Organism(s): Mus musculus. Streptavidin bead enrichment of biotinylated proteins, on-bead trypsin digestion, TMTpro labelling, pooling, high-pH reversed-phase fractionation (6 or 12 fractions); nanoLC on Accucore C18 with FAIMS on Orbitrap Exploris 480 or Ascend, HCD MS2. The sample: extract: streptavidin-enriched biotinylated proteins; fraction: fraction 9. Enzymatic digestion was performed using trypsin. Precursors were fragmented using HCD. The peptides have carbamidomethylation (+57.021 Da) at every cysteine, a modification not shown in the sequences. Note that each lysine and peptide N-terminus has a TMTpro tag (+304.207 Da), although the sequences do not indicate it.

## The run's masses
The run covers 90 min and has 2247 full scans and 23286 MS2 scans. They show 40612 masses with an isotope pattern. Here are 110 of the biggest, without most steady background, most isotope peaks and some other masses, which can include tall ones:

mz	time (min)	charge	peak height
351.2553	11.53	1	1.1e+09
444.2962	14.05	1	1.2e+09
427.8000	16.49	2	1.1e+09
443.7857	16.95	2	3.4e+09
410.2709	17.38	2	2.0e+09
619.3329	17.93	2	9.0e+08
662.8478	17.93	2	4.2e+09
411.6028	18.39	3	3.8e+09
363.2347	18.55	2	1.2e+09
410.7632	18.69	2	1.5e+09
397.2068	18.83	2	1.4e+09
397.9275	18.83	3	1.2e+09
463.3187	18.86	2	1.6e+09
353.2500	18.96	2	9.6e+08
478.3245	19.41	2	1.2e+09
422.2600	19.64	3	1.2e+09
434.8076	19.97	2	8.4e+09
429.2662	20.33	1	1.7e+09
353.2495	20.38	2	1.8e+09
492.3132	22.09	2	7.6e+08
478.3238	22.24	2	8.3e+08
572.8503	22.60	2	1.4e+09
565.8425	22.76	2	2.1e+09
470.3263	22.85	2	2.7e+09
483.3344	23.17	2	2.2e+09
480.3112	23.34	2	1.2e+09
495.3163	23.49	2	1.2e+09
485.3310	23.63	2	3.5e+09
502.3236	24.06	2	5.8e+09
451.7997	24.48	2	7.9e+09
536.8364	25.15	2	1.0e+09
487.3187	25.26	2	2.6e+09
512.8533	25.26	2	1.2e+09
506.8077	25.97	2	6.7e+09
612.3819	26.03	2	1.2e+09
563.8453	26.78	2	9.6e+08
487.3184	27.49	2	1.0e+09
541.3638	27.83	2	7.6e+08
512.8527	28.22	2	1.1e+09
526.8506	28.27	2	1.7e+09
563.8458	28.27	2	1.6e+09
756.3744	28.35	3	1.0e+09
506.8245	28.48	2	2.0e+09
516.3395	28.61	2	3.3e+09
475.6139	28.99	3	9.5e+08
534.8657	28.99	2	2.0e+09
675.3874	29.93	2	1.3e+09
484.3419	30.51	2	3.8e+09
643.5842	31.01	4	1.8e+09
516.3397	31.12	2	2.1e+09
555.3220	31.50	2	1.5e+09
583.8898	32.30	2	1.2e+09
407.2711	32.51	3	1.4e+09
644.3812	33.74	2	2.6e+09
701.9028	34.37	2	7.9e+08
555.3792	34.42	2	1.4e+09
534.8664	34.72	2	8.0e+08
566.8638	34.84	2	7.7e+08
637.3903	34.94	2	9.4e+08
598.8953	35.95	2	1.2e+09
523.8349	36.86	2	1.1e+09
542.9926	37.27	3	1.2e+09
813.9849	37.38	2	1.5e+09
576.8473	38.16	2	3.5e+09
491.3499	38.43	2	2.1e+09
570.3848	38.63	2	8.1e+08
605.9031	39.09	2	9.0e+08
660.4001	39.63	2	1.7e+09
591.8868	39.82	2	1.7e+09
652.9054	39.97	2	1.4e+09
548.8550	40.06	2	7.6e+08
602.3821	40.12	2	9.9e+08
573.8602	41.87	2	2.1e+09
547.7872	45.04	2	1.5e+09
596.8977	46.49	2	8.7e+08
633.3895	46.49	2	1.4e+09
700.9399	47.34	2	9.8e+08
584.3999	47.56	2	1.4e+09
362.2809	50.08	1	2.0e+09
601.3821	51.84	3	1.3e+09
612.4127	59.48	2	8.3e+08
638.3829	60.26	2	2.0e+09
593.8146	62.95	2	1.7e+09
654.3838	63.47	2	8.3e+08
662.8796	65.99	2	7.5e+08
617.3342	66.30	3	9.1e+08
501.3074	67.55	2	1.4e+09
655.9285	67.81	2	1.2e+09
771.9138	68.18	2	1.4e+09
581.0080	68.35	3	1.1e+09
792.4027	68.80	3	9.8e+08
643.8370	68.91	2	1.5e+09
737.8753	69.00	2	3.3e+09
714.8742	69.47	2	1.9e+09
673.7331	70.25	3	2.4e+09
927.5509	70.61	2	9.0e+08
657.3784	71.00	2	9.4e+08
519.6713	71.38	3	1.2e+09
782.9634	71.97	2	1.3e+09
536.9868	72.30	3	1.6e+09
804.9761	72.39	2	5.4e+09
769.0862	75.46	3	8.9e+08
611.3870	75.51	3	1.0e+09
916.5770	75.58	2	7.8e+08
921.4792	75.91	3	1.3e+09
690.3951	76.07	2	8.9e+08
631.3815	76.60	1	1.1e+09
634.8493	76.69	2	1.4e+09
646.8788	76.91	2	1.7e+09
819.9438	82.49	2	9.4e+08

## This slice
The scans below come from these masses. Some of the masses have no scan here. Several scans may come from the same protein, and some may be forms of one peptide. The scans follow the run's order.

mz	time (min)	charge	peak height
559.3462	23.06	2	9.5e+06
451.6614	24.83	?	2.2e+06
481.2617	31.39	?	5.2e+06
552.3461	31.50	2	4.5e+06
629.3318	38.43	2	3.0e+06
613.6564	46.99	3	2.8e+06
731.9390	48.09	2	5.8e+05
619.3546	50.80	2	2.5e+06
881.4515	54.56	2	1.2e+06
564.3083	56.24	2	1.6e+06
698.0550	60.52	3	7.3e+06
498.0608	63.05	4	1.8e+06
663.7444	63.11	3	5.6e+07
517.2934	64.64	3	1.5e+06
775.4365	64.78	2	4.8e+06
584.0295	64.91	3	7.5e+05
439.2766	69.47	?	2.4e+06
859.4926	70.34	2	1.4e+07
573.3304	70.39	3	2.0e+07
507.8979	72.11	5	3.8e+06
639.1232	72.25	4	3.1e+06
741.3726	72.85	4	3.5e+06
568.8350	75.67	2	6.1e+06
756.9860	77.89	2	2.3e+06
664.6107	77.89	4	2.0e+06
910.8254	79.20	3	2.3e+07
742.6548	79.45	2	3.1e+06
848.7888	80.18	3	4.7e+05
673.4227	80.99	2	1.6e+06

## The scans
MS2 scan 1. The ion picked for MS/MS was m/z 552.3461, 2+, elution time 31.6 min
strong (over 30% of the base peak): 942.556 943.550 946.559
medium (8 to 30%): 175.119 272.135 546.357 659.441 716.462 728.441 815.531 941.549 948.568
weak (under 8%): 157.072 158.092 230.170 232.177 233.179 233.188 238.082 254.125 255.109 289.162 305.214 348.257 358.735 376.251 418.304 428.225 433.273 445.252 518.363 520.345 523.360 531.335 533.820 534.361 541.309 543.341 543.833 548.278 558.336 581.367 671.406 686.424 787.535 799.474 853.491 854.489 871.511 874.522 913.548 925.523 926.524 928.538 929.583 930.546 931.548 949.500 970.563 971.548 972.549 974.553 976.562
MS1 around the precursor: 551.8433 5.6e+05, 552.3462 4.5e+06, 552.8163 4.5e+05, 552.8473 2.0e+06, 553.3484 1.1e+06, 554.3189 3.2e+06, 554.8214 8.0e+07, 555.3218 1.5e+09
Matched peaks:
175.119  y1 +R
289.162  y2 +N
445.252  y4 +GV
558.336  y5 +I
728.441  y7 +GI
376.251  b1 +A
433.273  b2 +G
546.357  b3 +I
659.441  b4 +I
716.462  b5 +G
815.531  b6 +V
158.092  y1-NH3
272.135  y2-NH3
428.225  y4-NH3
541.309  y5-NH3
348.257  a1
518.363  a3
787.535  a6
543.341  prec-H2O²⁺
543.833  prec-NH3²⁺
305.214  cleaved tag
Leading candidate: AGIIGVNR (confidence 0.99)

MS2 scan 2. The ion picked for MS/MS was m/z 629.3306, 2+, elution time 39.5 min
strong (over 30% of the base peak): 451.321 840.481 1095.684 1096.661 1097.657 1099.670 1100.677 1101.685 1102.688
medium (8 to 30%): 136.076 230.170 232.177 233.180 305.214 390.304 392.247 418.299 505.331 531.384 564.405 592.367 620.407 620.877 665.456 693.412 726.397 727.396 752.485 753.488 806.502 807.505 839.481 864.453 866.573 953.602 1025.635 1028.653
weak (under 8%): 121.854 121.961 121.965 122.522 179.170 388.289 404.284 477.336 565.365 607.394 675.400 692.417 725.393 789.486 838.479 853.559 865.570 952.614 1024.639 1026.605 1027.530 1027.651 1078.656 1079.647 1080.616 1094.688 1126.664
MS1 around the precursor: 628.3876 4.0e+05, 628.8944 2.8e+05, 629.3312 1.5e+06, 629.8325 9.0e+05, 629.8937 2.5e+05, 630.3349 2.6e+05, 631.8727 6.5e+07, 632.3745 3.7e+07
Matched peaks: none made
Leading candidate: no confident match

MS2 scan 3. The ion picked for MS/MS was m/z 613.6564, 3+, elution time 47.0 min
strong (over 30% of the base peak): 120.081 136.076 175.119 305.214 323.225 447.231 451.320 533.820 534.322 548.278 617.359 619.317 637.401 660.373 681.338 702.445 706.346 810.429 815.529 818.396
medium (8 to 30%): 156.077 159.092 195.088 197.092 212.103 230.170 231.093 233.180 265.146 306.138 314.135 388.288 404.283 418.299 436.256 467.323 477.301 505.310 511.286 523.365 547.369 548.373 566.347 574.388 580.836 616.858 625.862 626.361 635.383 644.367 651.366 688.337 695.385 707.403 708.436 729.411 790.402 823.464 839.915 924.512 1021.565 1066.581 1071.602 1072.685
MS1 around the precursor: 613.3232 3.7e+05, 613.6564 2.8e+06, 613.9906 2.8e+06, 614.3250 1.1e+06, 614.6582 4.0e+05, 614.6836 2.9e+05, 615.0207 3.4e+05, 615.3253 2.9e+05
Matched peaks:
451.320  y1 +K
637.401  y2 +W
708.436  y3 +A
823.464  y4 +D
924.512  y5 +T
1021.565  y6 +P
511.286  y6²⁺
436.256  b1 +M
681.338  b3 +MN
818.396  b4 +H
790.402  a4
314.135  internal PTD
159.092  imm(W)
305.214  cleaved tag
Leading candidate: MMNHPTDAWK (confidence 0.99)

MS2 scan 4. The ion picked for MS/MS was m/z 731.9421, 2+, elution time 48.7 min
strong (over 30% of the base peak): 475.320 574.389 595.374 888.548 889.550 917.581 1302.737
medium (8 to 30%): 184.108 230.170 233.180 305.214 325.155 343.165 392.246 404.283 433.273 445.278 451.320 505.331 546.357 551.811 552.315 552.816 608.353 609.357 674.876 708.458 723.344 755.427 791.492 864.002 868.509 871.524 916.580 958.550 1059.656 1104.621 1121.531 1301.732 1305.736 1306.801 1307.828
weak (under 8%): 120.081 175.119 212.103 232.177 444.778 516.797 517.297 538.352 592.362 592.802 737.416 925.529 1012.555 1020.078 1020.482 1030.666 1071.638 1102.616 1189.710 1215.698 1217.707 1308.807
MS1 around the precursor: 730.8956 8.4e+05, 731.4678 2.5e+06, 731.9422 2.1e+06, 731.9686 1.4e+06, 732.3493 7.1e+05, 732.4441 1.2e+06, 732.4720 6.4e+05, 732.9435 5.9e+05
Matched peaks:
451.320  y1 +K
538.352  y2 +S
595.374  y3 +G
708.458  y4 +L
871.524  y5 +Y
958.550  y6 +S
1071.638  y7 +I
392.246  b1 +S
505.331  b2 +I
592.362  b3 +S
755.427  b4 +Y
868.509  b5 +L
925.529  b6 +G
1012.555  b7 +S
737.416  b4-H2O
305.214  cleaved tag
Leading candidate: SISYLGSK (confidence 0.99)

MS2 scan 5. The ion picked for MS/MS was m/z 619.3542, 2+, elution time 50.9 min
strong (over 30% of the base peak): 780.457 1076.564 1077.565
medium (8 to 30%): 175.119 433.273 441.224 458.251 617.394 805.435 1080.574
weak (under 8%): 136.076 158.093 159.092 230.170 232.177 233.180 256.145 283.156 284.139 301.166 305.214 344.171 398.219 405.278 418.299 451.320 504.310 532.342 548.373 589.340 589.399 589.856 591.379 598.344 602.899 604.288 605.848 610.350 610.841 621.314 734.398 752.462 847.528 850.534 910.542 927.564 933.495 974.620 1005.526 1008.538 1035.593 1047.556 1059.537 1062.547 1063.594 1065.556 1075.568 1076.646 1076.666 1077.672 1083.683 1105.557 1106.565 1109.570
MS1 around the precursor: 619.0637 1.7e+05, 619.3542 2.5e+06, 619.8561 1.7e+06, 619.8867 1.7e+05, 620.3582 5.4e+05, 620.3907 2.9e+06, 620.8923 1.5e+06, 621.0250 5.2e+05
Matched peaks:
175.119  y1 +R
458.251  y3 +PW
621.314  y4 +Y
734.398  y5 +L
805.435  y6 +A
433.273  b1 +Q
504.310  b2 +A
617.394  b3 +L
780.457  b4 +Y
1063.594  b6 +PW
158.093  y1-NH3
344.171  y2-NH3
441.224  y3-NH3
604.288  y4-NH3
405.278  a1
589.399  a3
752.462  a4
1035.593  a6
610.350  prec-H2O²⁺
610.841  prec-NH3²⁺
136.076  imm(Y)
159.092  imm(W)
305.214  cleaved tag
Leading candidate: QALYPWR (confidence 0.98)

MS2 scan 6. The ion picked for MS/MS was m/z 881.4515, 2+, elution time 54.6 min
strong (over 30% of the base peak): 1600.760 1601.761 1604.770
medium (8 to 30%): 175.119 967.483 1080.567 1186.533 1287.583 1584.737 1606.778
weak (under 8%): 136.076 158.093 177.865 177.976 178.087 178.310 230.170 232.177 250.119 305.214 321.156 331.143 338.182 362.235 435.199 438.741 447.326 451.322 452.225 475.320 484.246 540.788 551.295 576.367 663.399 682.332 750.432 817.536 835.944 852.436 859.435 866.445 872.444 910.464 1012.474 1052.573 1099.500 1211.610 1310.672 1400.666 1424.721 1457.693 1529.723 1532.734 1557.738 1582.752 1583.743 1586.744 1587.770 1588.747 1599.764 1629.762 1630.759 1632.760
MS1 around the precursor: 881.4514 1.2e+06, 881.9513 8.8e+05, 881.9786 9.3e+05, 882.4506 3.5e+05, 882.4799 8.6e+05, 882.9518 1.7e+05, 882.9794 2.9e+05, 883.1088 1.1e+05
Matched peaks:
175.119  y1 +R
338.182  y2 +Y
452.225  y3 +N
551.295  y4 +V
682.332  y5 +M
852.436  y7 +GL
1012.474  y8 +C
1099.500  y9 +S
1186.533  y10 +S
1287.583  y11 +T
1400.666  y12 +L
362.235  b1 +G
475.320  b2 +L
576.367  b3 +T
663.399  b4 +S
750.432  b5 +S
910.464  b6 +C
967.483  b7 +G
1080.567  b8 +L
1211.610  b9 +M
1310.672  b10 +V
1424.721  b11 +N
1587.770  b12 +Y
158.093  y1-NH3
321.156  y2-NH3
435.199  y3-NH3
447.326  a2
1052.573  a8
872.444  prec-H2O²⁺
331.143  internal CGL
136.076  imm(Y)
305.214  cleaved tag
Leading candidate: GLTSSCGLMVNYR (confidence 0.99)

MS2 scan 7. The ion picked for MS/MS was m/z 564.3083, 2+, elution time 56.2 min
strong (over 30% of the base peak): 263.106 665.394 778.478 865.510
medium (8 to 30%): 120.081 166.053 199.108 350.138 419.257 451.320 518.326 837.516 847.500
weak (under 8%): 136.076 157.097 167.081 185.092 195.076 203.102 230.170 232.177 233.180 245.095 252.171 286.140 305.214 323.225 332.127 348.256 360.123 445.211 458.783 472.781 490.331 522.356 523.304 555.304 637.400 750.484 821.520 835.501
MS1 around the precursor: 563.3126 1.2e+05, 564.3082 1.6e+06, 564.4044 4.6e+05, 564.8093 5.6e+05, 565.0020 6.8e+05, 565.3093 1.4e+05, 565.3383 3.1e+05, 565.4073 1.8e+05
Matched peaks:
166.053  y1 +M(ox)
263.106  y2 +P
350.138  y3 +S
419.257  b1 +N
518.326  b2 +V
665.394  b3 +F
778.478  b4 +L
865.510  b5 +S
199.108  y2-CH4SO
245.095  y2-H2O
286.140  y3-CH4SO
332.127  y3-H2O
445.211  y4-H2O
847.500  b5-H2O
490.331  a2
637.400  a3
750.484  a4
837.516  a5
555.304  prec-H2O²⁺
157.097  internal SP-CO
167.081  internal SP-H2O
185.092  internal SP
120.081  imm(F)
305.214  cleaved tag
Leading candidate: NVFLSPM(ox) (confidence 0.99)

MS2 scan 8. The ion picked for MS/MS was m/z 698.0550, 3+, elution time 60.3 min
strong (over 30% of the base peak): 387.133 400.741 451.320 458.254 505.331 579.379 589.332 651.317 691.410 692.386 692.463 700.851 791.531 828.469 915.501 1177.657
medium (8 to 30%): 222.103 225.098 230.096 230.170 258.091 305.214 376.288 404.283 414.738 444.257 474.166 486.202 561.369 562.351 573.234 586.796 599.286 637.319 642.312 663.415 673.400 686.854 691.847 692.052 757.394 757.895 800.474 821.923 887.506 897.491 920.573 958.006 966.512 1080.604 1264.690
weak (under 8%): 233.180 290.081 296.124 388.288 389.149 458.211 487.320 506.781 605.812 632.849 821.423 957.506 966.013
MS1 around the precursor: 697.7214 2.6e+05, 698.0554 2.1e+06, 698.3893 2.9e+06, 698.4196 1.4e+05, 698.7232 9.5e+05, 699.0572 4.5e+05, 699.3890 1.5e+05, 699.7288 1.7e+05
Matched peaks:
451.320  y1 +K
579.379  y2 +Q
692.463  y3 +L
791.531  y4 +V
920.573  y5 +E
1080.604  y6 +C
1177.657  y7 +P
589.332  y7²⁺
1264.690  y8 +S
632.849  y8²⁺
404.283  b1 +V
505.331  b2 +T
691.410  b3 +W
828.469  b4 +H
414.738  b4²⁺
915.501  b5 +S
458.254  b5²⁺
506.781  b6²⁺ +P
586.796  b7²⁺ +C
651.317  b8²⁺ +E
700.851  b9²⁺ +V
757.394  b10²⁺ +L
821.423  b11²⁺ +Q
561.369  y2-H2O
562.351  y2-NH3
487.320  b2-H2O
673.400  b3-H2O
897.491  b5-H2O
642.312  b8-H2O²⁺
691.847  b9-H2O²⁺
376.288  a1
663.415  a3
800.474  a4
887.506  a5
692.052  prec-H2O³⁺
692.386  prec-NH3³⁺
225.098  internal HS
230.096  internal PC-CO
258.091  internal PC
290.081  internal CE
387.133  internal PCE
389.149  internal CEV
474.166  internal SPCE
486.202  internal PCEV
599.286  internal PCEVL
305.214  cleaved tag
757.895  b10²⁺ M+1
821.923  b11²⁺ M+1
Leading candidate: VTWHSPCEVLQK (confidence 0.99)

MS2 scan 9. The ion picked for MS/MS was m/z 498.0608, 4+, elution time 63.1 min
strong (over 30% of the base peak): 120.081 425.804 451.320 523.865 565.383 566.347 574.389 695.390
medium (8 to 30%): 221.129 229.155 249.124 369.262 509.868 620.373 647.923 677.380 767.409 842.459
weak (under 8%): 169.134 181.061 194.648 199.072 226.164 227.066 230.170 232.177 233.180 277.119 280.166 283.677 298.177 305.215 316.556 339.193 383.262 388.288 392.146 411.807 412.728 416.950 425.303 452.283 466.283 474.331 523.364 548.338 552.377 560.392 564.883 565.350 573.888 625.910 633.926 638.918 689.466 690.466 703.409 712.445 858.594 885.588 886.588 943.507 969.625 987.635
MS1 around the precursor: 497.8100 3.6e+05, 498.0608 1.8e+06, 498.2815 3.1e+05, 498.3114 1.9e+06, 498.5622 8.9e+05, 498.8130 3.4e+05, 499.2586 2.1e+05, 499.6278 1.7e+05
Matched peaks:
451.320  y1 +K
226.164  y1²⁺
566.347  y2 +D
283.677  y2²⁺
695.390  y3 +E
842.459  y4 +F
943.507  y5 +T
369.262  b1²⁺ +K
425.804  b2²⁺ +L
474.331  b3²⁺ +P
523.865  b4²⁺ +V
574.389  b5²⁺ +T
647.923  b6²⁺ +F
712.445  b7²⁺ +E
548.338  y2-H2O
677.380  y3-H2O
339.193  y3-H2O²⁺
412.728  y4-H2O²⁺
565.383  b5-H2O²⁺
638.918  b6-H2O²⁺
221.129  internal TF-CO
249.124  internal TF
277.119  internal FE
280.166  internal PVT-H2O
298.177  internal PVT
392.146  internal FED
120.081  imm(F)
305.215  cleaved tag
Leading candidate: KLPVTFEDK (confidence 0.99)

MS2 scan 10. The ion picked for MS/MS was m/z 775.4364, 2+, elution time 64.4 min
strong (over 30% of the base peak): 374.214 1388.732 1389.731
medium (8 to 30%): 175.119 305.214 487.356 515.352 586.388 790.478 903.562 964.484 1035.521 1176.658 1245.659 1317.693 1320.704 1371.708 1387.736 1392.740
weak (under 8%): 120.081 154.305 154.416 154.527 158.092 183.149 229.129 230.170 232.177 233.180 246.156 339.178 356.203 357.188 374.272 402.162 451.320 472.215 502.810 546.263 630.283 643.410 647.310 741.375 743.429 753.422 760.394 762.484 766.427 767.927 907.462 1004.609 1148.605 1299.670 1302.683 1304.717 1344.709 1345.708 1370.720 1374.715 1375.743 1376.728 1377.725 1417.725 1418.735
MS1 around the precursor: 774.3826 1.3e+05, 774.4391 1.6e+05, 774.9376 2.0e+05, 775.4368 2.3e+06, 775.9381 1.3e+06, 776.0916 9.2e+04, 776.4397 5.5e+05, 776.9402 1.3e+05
Matched peaks:
175.119  y1 +R
246.156  y2 +A
374.214  y3 +Q
546.263  y5 +GD
647.310  y6 +T
760.394  y7 +I
907.462  y8 +F
964.484  y9 +G
1035.521  y10 +A
1148.605  y11 +I
515.352  b2 +PI
586.388  b3 +A
643.410  b4 +G
790.478  b5 +F
903.562  b6 +I
1004.609  b7 +T
1176.658  b9 +GD
1304.717  b10 +Q
1375.743  b11 +A
158.092  y1-NH3
229.129  y2-NH3
356.203  y3-H2O
357.188  y3-NH3
472.215  y4-NH3
630.283  y6-NH3
374.272  a1
487.356  a2
762.484  a5
766.427  prec-H2O²⁺
402.162  internal TGDQ
120.081  imm(F)
305.214  cleaved tag
Leading candidate: PIAGFITGDQAR (confidence 0.99)

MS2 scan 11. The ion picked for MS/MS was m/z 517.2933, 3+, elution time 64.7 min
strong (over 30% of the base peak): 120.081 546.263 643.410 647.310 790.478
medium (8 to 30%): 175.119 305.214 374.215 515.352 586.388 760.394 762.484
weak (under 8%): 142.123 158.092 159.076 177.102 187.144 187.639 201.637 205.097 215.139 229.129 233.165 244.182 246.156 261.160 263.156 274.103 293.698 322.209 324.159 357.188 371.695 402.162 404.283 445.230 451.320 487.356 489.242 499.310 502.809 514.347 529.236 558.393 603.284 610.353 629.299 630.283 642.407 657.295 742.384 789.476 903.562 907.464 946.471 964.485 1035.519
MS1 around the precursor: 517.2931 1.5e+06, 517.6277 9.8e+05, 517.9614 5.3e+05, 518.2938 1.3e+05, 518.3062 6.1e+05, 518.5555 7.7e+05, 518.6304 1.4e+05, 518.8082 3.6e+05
The same neutral mass as scan 10, in a different charge state and at about the same time. The peaks in common include scan 10's y2, y3, y5, y6, y7, y8, y9 and y10.
Matched peaks:
175.119  y1 +R
246.156  y2 +A
374.215  y3 +Q
489.242  y4 +D
546.263  y5 +G
647.310  y6 +T
324.159  y6²⁺
760.394  y7 +I
907.464  y8 +F
964.485  y9 +G
1035.519  y10 +A
515.352  b2 +PI
586.388  b3 +A
643.410  b4 +G
790.478  b5 +F
903.562  b6 +I
158.092  y1-NH3
229.129  y2-NH3
357.188  y3-NH3
529.236  y5-NH3
629.299  y6-H2O
630.283  y6-NH3
742.384  y7-H2O
371.695  y7-H2O²⁺
445.230  y8-H2O²⁺
946.471  y9-H2O
487.356  a2
558.393  a3
762.484  a5
159.076  internal TG
177.102  internal GF-CO
187.144  internal IT-CO
205.097  internal GF
215.139  internal IT
233.165  internal FI-CO
261.160  internal FI
274.103  internal TGD
402.162  internal TGDQ
120.081  imm(F)
305.214  cleaved tag
Leading candidate: PIAGFITGDQAR (confidence 0.99)

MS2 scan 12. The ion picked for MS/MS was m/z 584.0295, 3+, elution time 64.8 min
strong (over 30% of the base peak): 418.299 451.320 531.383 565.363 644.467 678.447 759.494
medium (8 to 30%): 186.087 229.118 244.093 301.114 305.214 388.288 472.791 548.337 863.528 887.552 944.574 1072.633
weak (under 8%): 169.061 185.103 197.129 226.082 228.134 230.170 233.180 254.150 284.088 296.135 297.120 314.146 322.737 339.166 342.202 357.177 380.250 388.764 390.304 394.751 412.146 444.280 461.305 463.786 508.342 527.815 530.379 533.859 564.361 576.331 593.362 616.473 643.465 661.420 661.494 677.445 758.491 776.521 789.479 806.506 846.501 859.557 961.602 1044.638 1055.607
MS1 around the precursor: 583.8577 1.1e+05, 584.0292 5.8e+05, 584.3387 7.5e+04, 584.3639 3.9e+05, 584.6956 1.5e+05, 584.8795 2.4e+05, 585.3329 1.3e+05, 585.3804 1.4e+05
Matched peaks:
451.320  y1 +K
565.363  y2 +N
678.447  y3 +L
806.506  y4 +Q
863.528  y5 +G
418.299  b1 +I
531.383  b2 +L
644.467  b3 +L
759.494  b4 +D
887.552  b5 +Q
944.574  b6 +G
1072.633  b7 +Q
548.337  y2-NH3
661.420  y3-NH3
789.479  y4-NH3
846.501  y5-NH3
1055.607  b7-NH3
390.304  a1
616.473  a3
859.557  a5
1044.638  a7
186.087  internal QG
228.134  internal LN
229.118  internal LD
244.093  internal DQ
301.114  internal DQG
314.146  internal QGQ
342.202  internal LLD
357.177  internal LDQ
305.214  cleaved tag
Leading candidate: ILLDQGQLNK (confidence 0.99)

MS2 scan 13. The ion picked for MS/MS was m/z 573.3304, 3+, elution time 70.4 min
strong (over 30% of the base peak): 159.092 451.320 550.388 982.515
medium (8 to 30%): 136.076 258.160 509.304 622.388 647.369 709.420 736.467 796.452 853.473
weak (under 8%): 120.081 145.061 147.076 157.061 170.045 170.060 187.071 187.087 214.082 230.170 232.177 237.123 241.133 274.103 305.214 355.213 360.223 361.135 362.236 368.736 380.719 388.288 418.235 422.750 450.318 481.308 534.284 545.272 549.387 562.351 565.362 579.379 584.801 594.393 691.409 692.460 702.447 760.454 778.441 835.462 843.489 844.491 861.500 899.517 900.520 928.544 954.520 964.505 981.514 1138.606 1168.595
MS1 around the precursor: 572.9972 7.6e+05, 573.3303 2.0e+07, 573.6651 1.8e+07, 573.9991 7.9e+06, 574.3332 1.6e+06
Matched peaks:
451.320  y1 +K
550.388  y2 +V
736.467  y3 +W
368.736  y3²⁺
362.236  b1 +G
509.304  b2 +F
622.388  b3 +L
709.420  b4 +S
796.452  b5 +S
853.473  b6 +G
982.515  b7 +E
1168.595  b8 +W
360.223  y3-NH3²⁺
691.409  b4-H2O
778.441  b5-H2O
835.462  b6-H2O
964.505  b7-H2O
481.308  a2
594.393  a3
954.520  a7
145.061  internal SG
187.071  internal GE
274.103  internal SGE
361.135  internal SSGE
120.081  imm(F)
159.092  imm(W)
305.214  cleaved tag
Leading candidate: GFLSSGEWVK (confidence 0.99)

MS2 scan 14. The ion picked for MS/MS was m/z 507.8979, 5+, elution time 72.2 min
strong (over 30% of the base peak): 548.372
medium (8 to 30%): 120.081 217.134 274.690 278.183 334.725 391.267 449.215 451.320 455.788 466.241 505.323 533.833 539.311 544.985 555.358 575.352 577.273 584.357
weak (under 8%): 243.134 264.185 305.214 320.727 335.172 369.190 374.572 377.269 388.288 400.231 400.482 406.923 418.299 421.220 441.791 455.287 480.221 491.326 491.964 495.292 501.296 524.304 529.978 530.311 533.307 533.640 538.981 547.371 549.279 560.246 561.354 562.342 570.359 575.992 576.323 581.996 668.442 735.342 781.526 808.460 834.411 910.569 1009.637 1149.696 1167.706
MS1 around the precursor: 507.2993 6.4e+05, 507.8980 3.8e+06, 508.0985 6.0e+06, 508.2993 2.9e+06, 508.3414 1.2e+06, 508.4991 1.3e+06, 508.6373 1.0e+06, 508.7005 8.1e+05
Matched peaks:
451.320  y1 +K
548.372  y2 +P
274.690  y2²⁺
418.299  b1 +L
555.358  b2 +H
278.183  b2²⁺
668.442  b3 +I
334.725  b3²⁺
781.526  b4 +I
391.267  b4²⁺
910.569  b5 +E
455.788  b5²⁺
1009.637  b6 +V
505.323  b6²⁺
533.833  b7²⁺ +G
1167.706  b8 +T
584.357  b8²⁺
808.460  b13²⁺
1149.696  b8-H2O
575.352  b8-H2O²⁺
243.134  internal IE
335.172  internal PPT(-h2o)G
449.215  internal PPT(-h2o)GN
455.287  internal IIEV
480.221  internal PT(-h2o)GNQ
577.273  internal PPT(-h2o)GNQ
120.081  imm(F)
305.214  cleaved tag
Leading candidate: LHIIEVGTPPT(-h2o)GNQPFPK (confidence 0.75); or LHIIEVGT(-h2o)PPTGNQPFPK (confidence 0.05)

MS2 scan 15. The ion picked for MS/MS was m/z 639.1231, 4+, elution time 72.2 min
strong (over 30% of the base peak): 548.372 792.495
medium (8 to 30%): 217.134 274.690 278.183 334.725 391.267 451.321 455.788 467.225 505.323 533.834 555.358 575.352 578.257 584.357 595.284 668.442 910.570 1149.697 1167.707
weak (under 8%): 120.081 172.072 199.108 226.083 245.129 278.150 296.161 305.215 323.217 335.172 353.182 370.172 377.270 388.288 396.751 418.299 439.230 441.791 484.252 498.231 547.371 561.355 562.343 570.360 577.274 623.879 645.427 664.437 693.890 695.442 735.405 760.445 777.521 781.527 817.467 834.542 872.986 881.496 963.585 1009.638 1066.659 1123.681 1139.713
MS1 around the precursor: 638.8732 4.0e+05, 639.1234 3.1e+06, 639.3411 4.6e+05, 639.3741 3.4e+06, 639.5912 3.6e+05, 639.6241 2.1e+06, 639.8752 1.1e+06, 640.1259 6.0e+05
Matched peaks:
451.321  y1 +K
548.372  y2 +P
274.690  y2²⁺
695.442  y3 +F
792.495  y4 +P
396.751  y4²⁺
693.890  y10²⁺
418.299  b1 +L
555.358  b2 +H
278.183  b2²⁺
668.442  b3 +I
334.725  b3²⁺
781.527  b4 +I
391.267  b4²⁺
910.570  b5 +E
455.788  b5²⁺
1009.638  b6 +V
505.323  b6²⁺
1066.659  b7 +G
533.834  b7²⁺
1167.707  b8 +T
584.357  b8²⁺
760.445  b12²⁺
817.467  b13²⁺ +N
881.496  b14²⁺ +Q
735.405  y11-H2O²⁺
1149.697  b8-H2O
575.352  b8-H2O²⁺
623.879  b9-H2O²⁺
872.986  b14-NH3²⁺
1139.713  a8
172.072  internal GN
199.108  internal TP
217.134  internal PF-CO
245.129  internal PF
278.150  internal TPP-H2O
296.161  internal TPP
353.182  internal GTPP
370.172  internal PTGN
467.225  internal PPTGN
498.231  internal PTGNQ
595.284  internal PPTGNQ
120.081  imm(F)
305.215  cleaved tag
Leading candidate: LHIIEVGTPPTGNQPFPK (confidence 0.99)

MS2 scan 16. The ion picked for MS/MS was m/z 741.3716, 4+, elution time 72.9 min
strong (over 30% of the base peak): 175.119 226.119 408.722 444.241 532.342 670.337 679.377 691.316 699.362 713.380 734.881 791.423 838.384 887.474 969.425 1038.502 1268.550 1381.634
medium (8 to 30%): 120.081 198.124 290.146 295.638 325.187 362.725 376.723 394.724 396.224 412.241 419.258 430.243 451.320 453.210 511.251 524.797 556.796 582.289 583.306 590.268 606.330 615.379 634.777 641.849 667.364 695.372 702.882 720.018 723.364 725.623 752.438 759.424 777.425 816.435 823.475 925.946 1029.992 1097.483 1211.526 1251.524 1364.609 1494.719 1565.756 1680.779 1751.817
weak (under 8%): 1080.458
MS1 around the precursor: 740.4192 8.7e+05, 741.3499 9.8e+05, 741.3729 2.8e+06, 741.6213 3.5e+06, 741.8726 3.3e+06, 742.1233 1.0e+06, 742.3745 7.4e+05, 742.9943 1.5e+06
Matched peaks:
175.119  y1 +R
290.146  y2 +D
453.210  y3 +Y
590.268  y4 +H
295.638  y4²⁺
691.316  y5 +T
838.384  y6 +F
969.425  y7 +M
1097.483  y8 +Q
1211.526  y9 +N
1268.550  y10 +G
634.777  y10²⁺
1381.634  y11 +L
1494.719  y12 +I
1565.756  y13 +A
1680.779  y14 +D
1751.817  y15 +A
925.946  y16²⁺ +V
1038.502  y18²⁺ +PQ
419.258  b1 +N
532.342  b2 +L
679.377  b3 +M(ox)
816.435  b4 +H
408.722  b4²⁺
887.474  b5 +A
444.241  b5²⁺
556.796  b7²⁺ +PQ
606.330  b8²⁺ +V
641.849  b9²⁺ +A
699.362  b10²⁺ +D
734.881  b11²⁺ +A
791.423  b12²⁺ +I
1080.458  y8-NH3
1251.524  y10-NH3
1364.609  y11-NH3
1029.992  y18-NH3²⁺
615.379  b3-CH4SO
752.438  b4-CH4SO
823.475  b5-CH4SO
198.124  internal PQ-CO
226.119  internal PQ
325.187  internal PQV
396.224  internal APQV
511.251  internal PQVAD
582.289  internal PQVADA
120.081  imm(F)
Leading candidate: NLM(ox)HAPQVADAILGNQMFTHYDR (confidence 0.99)

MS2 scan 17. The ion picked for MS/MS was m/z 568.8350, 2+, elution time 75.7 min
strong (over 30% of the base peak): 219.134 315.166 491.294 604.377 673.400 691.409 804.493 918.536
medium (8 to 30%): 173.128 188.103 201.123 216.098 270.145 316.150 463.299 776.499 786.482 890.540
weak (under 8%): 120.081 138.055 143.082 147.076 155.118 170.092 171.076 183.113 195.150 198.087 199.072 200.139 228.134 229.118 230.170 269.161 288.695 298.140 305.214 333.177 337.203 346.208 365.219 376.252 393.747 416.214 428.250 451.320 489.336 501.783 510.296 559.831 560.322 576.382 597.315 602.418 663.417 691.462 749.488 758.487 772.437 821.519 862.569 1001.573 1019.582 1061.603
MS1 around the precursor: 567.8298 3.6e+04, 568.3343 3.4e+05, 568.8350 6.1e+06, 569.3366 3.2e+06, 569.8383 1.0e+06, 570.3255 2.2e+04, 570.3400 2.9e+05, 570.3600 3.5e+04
Matched peaks:
219.134  y2 +TV
333.177  y3 +N
491.294  b1 +W
604.377  b2 +I
691.409  b3 +S
804.493  b4 +L
918.536  b5 +N
1019.582  b6 +T
201.123  y2-H2O
315.166  y3-H2O
316.150  y3-NH3
428.250  y4-H2O
673.400  b3-H2O
786.482  b4-H2O
1001.573  b6-H2O
463.299  a1
576.382  a2
663.417  a3
776.499  a4
890.540  a5
559.831  prec-H2O²⁺
560.322  prec-NH3²⁺
188.103  internal NT-CO
198.087  internal NT-H2O
200.139  internal LN-CO
216.098  internal NT
228.134  internal LN
416.214  internal SLNT
305.214  cleaved tag
Leading candidate: WISLNTV (confidence 0.99)

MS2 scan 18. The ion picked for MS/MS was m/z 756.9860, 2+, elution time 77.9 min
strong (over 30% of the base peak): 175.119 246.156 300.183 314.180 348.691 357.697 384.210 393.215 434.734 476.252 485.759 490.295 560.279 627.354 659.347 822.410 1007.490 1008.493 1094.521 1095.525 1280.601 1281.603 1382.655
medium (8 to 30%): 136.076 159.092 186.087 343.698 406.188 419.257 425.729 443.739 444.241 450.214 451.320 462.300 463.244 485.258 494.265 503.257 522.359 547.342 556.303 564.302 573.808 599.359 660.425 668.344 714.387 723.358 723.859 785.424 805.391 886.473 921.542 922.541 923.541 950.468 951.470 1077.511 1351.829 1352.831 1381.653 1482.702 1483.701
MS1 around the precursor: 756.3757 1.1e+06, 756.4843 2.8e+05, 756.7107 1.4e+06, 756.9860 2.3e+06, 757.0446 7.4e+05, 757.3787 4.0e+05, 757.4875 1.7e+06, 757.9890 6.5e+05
Matched peaks: none made
Leading candidate: unassigned

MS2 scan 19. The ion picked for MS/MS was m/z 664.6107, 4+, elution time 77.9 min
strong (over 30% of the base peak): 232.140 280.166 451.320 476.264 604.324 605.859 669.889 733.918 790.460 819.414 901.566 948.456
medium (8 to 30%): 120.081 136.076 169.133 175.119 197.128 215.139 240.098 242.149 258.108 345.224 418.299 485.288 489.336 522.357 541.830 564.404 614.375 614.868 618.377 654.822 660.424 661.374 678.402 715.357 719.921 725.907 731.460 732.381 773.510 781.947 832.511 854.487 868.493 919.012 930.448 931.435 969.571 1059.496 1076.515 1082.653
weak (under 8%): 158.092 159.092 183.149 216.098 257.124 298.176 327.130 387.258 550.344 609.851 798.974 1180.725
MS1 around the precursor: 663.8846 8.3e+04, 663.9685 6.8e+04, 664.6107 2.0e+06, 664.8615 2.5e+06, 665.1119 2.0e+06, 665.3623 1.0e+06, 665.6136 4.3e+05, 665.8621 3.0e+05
Matched peaks:
175.119  y1 +R
232.140  y2 +G
345.224  y3 +L
476.264  y4 +M
604.324  y5 +Q
732.381  y6 +Q
819.414  y7 +S
948.456  y8 +E
1076.515  y9 +Q
418.299  b1 +I
489.336  b2 +A
618.377  b3 +E
731.460  b4 +I
832.511  b5 +T
969.571  b6 +H
485.288  b6²⁺
1082.653  b7 +L
541.830  b7²⁺
605.859  b8²⁺ +Q
669.889  b9²⁺ +Q
733.918  b10²⁺ +Q
790.460  b11²⁺ +L
854.487  b12²⁺ +Q
919.012  b13²⁺ +E
158.092  y1-NH3
715.357  y6-NH3
930.448  y8-H2O
931.435  y8-NH3
1059.496  y9-NH3
661.374  b9-NH3²⁺
781.947  b11-NH3²⁺
197.128  internal IT-H2O
215.139  internal IT
216.098  internal SQ
240.098  internal QE-H2O
242.149  internal LQ
257.124  internal QQ
258.108  internal QE
Leading candidate: IAEITHLQQQLQESQQMLGR (confidence 0.99)

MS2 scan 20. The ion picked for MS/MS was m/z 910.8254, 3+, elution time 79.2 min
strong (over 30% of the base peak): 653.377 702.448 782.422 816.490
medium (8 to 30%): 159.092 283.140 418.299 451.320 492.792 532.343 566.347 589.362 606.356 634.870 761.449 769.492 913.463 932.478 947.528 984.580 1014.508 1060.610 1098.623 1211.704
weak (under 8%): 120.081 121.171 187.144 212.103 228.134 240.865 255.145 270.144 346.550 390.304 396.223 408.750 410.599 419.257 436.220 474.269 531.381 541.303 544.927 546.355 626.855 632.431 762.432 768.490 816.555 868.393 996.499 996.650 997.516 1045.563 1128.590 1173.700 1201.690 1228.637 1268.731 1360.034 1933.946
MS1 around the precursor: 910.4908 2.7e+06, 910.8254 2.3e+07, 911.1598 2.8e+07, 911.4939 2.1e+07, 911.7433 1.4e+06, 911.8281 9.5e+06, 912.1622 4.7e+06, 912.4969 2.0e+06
Matched peaks:
451.320  y1 +K
566.347  y2 +D
653.377  y3 +S
782.422  y4 +E
913.463  y5 +M
1014.508  y6 +T
1228.637  y8 +TL
419.257  b1 +N
532.343  b2 +L
589.362  b3 +G
702.448  b4 +I
816.490  b5 +N
984.580  b7 +PA
1098.623  b8 +N
1211.704  b9 +I
1268.731  b10 +G
996.499  y6-H2O
212.103  internal NP
228.134  internal IN
283.140  internal NPA
396.223  internal INPA
120.081  imm(F)
Leading candidate: NLGINPANIGFSTLTMESDK (confidence 0.99)

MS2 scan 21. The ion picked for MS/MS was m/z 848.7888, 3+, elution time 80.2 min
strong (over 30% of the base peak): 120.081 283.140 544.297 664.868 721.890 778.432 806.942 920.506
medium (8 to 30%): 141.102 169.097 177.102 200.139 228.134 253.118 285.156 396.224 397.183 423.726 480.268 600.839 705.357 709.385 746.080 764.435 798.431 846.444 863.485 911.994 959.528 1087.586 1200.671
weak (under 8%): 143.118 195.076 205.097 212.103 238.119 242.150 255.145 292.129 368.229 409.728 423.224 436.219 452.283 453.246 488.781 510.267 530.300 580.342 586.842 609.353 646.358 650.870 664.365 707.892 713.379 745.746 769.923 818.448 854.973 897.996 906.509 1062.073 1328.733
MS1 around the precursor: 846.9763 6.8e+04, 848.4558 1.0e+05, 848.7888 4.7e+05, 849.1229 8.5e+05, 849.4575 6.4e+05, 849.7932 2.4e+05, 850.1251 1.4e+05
Matched peaks:
253.118  y2 +FS
423.224  y4 +IG
705.357  y7 +PAN
452.283  b1 +F
580.342  b2 +Q
709.385  b3 +E
846.444  b4 +H
423.726  b4²⁺
959.528  b5 +L
480.268  b5²⁺
1087.586  b6 +Q
544.297  b6²⁺
1200.671  b7 +L
600.839  b7²⁺
1328.733  b8 +Q
664.868  b8²⁺
721.890  b9²⁺ +N
778.432  b10²⁺ +L
806.942  b11²⁺ +G
863.485  b12²⁺ +I
920.506  b13²⁺ +N
292.129  y3-H2O
713.379  b9-NH3²⁺
769.923  b10-NH3²⁺
798.431  b11-NH3²⁺
854.973  b12-NH3²⁺
911.994  b13-NH3²⁺
818.448  a4
141.102  internal PA-CO
169.097  internal PA
177.102  internal GF-CO
200.139  internal NL-CO
205.097  internal GF
212.103  internal NP
228.134  internal NL
242.150  internal LQ
283.140  internal NPA
285.156  internal NLG
396.224  internal INPA
397.183  internal NPAN
453.246  internal PANIG
120.081  imm(F)
Leading candidate: FQEHLQLQNLGINPANIGFS (confidence 0.99)

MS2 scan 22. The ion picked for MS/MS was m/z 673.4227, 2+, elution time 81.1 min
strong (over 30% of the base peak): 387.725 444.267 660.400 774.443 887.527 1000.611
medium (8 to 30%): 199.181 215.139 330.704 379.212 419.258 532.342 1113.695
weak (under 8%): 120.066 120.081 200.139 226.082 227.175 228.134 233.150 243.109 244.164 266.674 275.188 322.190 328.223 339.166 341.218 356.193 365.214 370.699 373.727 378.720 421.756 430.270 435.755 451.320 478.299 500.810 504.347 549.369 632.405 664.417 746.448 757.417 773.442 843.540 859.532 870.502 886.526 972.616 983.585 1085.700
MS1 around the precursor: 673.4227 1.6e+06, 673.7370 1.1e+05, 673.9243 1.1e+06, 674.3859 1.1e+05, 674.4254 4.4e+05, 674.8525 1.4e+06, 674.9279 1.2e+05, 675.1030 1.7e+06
Matched peaks:
120.066  y1 +T
233.150  y2 +L
419.258  b1 +N
532.342  b2 +L
660.400  b3 +Q
774.443  b4 +N
887.527  b5 +L
1000.611  b6 +L
1113.695  b7 +I
215.139  y2-H2O
328.223  y3-H2O
757.417  b4-NH3
870.502  b5-NH3
983.585  b6-NH3
504.347  a2
632.405  a3
746.448  a4
859.532  a5
972.616  a6
1085.700  a7
664.417  prec-H2O²⁺
199.181  internal LL-CO
200.139  internal NL-CO
227.175  internal LL
228.134  internal NL
243.109  internal QN
341.218  internal NLL
356.193  internal LQN
Leading candidate: NLQNLLILT (confidence 0.99)

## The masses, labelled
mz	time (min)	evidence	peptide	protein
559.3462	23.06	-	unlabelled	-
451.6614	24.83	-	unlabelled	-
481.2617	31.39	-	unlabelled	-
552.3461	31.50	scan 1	AGIIGVNR	Cltc
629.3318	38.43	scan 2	unlabelled	-
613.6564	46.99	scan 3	MMNHPTDAWK	Cltc
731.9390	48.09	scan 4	SISYLGSK	Mlycd
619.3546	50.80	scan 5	QALYPWR	Itsn1
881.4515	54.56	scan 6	GLTSSCGLMVNYR	Mlycd
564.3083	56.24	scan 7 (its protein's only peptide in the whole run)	NVFLSPM(ox)	Serpinb6 (rests on one peptide)
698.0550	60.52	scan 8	VTWHSPCEVLQK	Mlycd
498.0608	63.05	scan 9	KLPVTFEDK	Itsn1 (or a close relative)
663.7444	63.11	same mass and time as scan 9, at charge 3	KLPVTFEDK	Itsn1 (or a close relative)
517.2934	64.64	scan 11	PIAGFITGDQAR	Itsn1
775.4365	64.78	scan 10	PIAGFITGDQAR	Itsn1
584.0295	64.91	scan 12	ILLDQGQLNK	Cltc
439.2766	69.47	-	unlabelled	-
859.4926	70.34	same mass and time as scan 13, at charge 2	GFLSSGEWVK	Mlycd
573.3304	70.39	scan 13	GFLSSGEWVK	Mlycd
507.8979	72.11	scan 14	LHIIEVGTPPT(-h2o)GNQPFPK (site uncertain)	Cltc
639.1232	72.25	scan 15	LHIIEVGTPPTGNQPFPK	Cltc
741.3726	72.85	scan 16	NLM(ox)HAPQVADAILGNQMFTHYDR	Cltc
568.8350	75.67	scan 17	WISLNTV	Cltc
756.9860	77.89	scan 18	unlabelled	-
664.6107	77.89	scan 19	IAEITHLQQQLQESQQMLGR	Itsn1
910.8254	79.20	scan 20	NLGINPANIGFSTLTMESDK	Cltc
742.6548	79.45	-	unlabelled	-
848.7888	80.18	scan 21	FQEHLQLQNLGINPANIGFS	Cltc
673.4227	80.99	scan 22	NLQNLLILT	Cltc

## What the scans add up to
- Scans 1, 3, 12, 14, 15, 16, 17, 20, 21 and 22: 9 peptides of Clathrin heavy chain 1 (Cltc, Q68FD5). These scans cover residues 9-36, 113-119, 228-245, 313-320, 420-429, 588-610, 1023-1031 and 1378-1387 of its 1675 residues.
- Scans 4, 6, 8 and 13: 4 peptides of Malonyl-CoA decarboxylase, mitochondrial (Mlycd, Q99J39). These scans cover residues 199-210, 376-385, 442-454 and 464-471 of its 492 residues.
- Scans 5, 9, 10, 11 and 19: 4 peptides of Intersectin-1 (Itsn1, Q9Z0R4). These scans cover residues 34-45, 344-352, 520-539 and 912-918 of its 1714 residues. 1 of the peptides could also come from a close relative.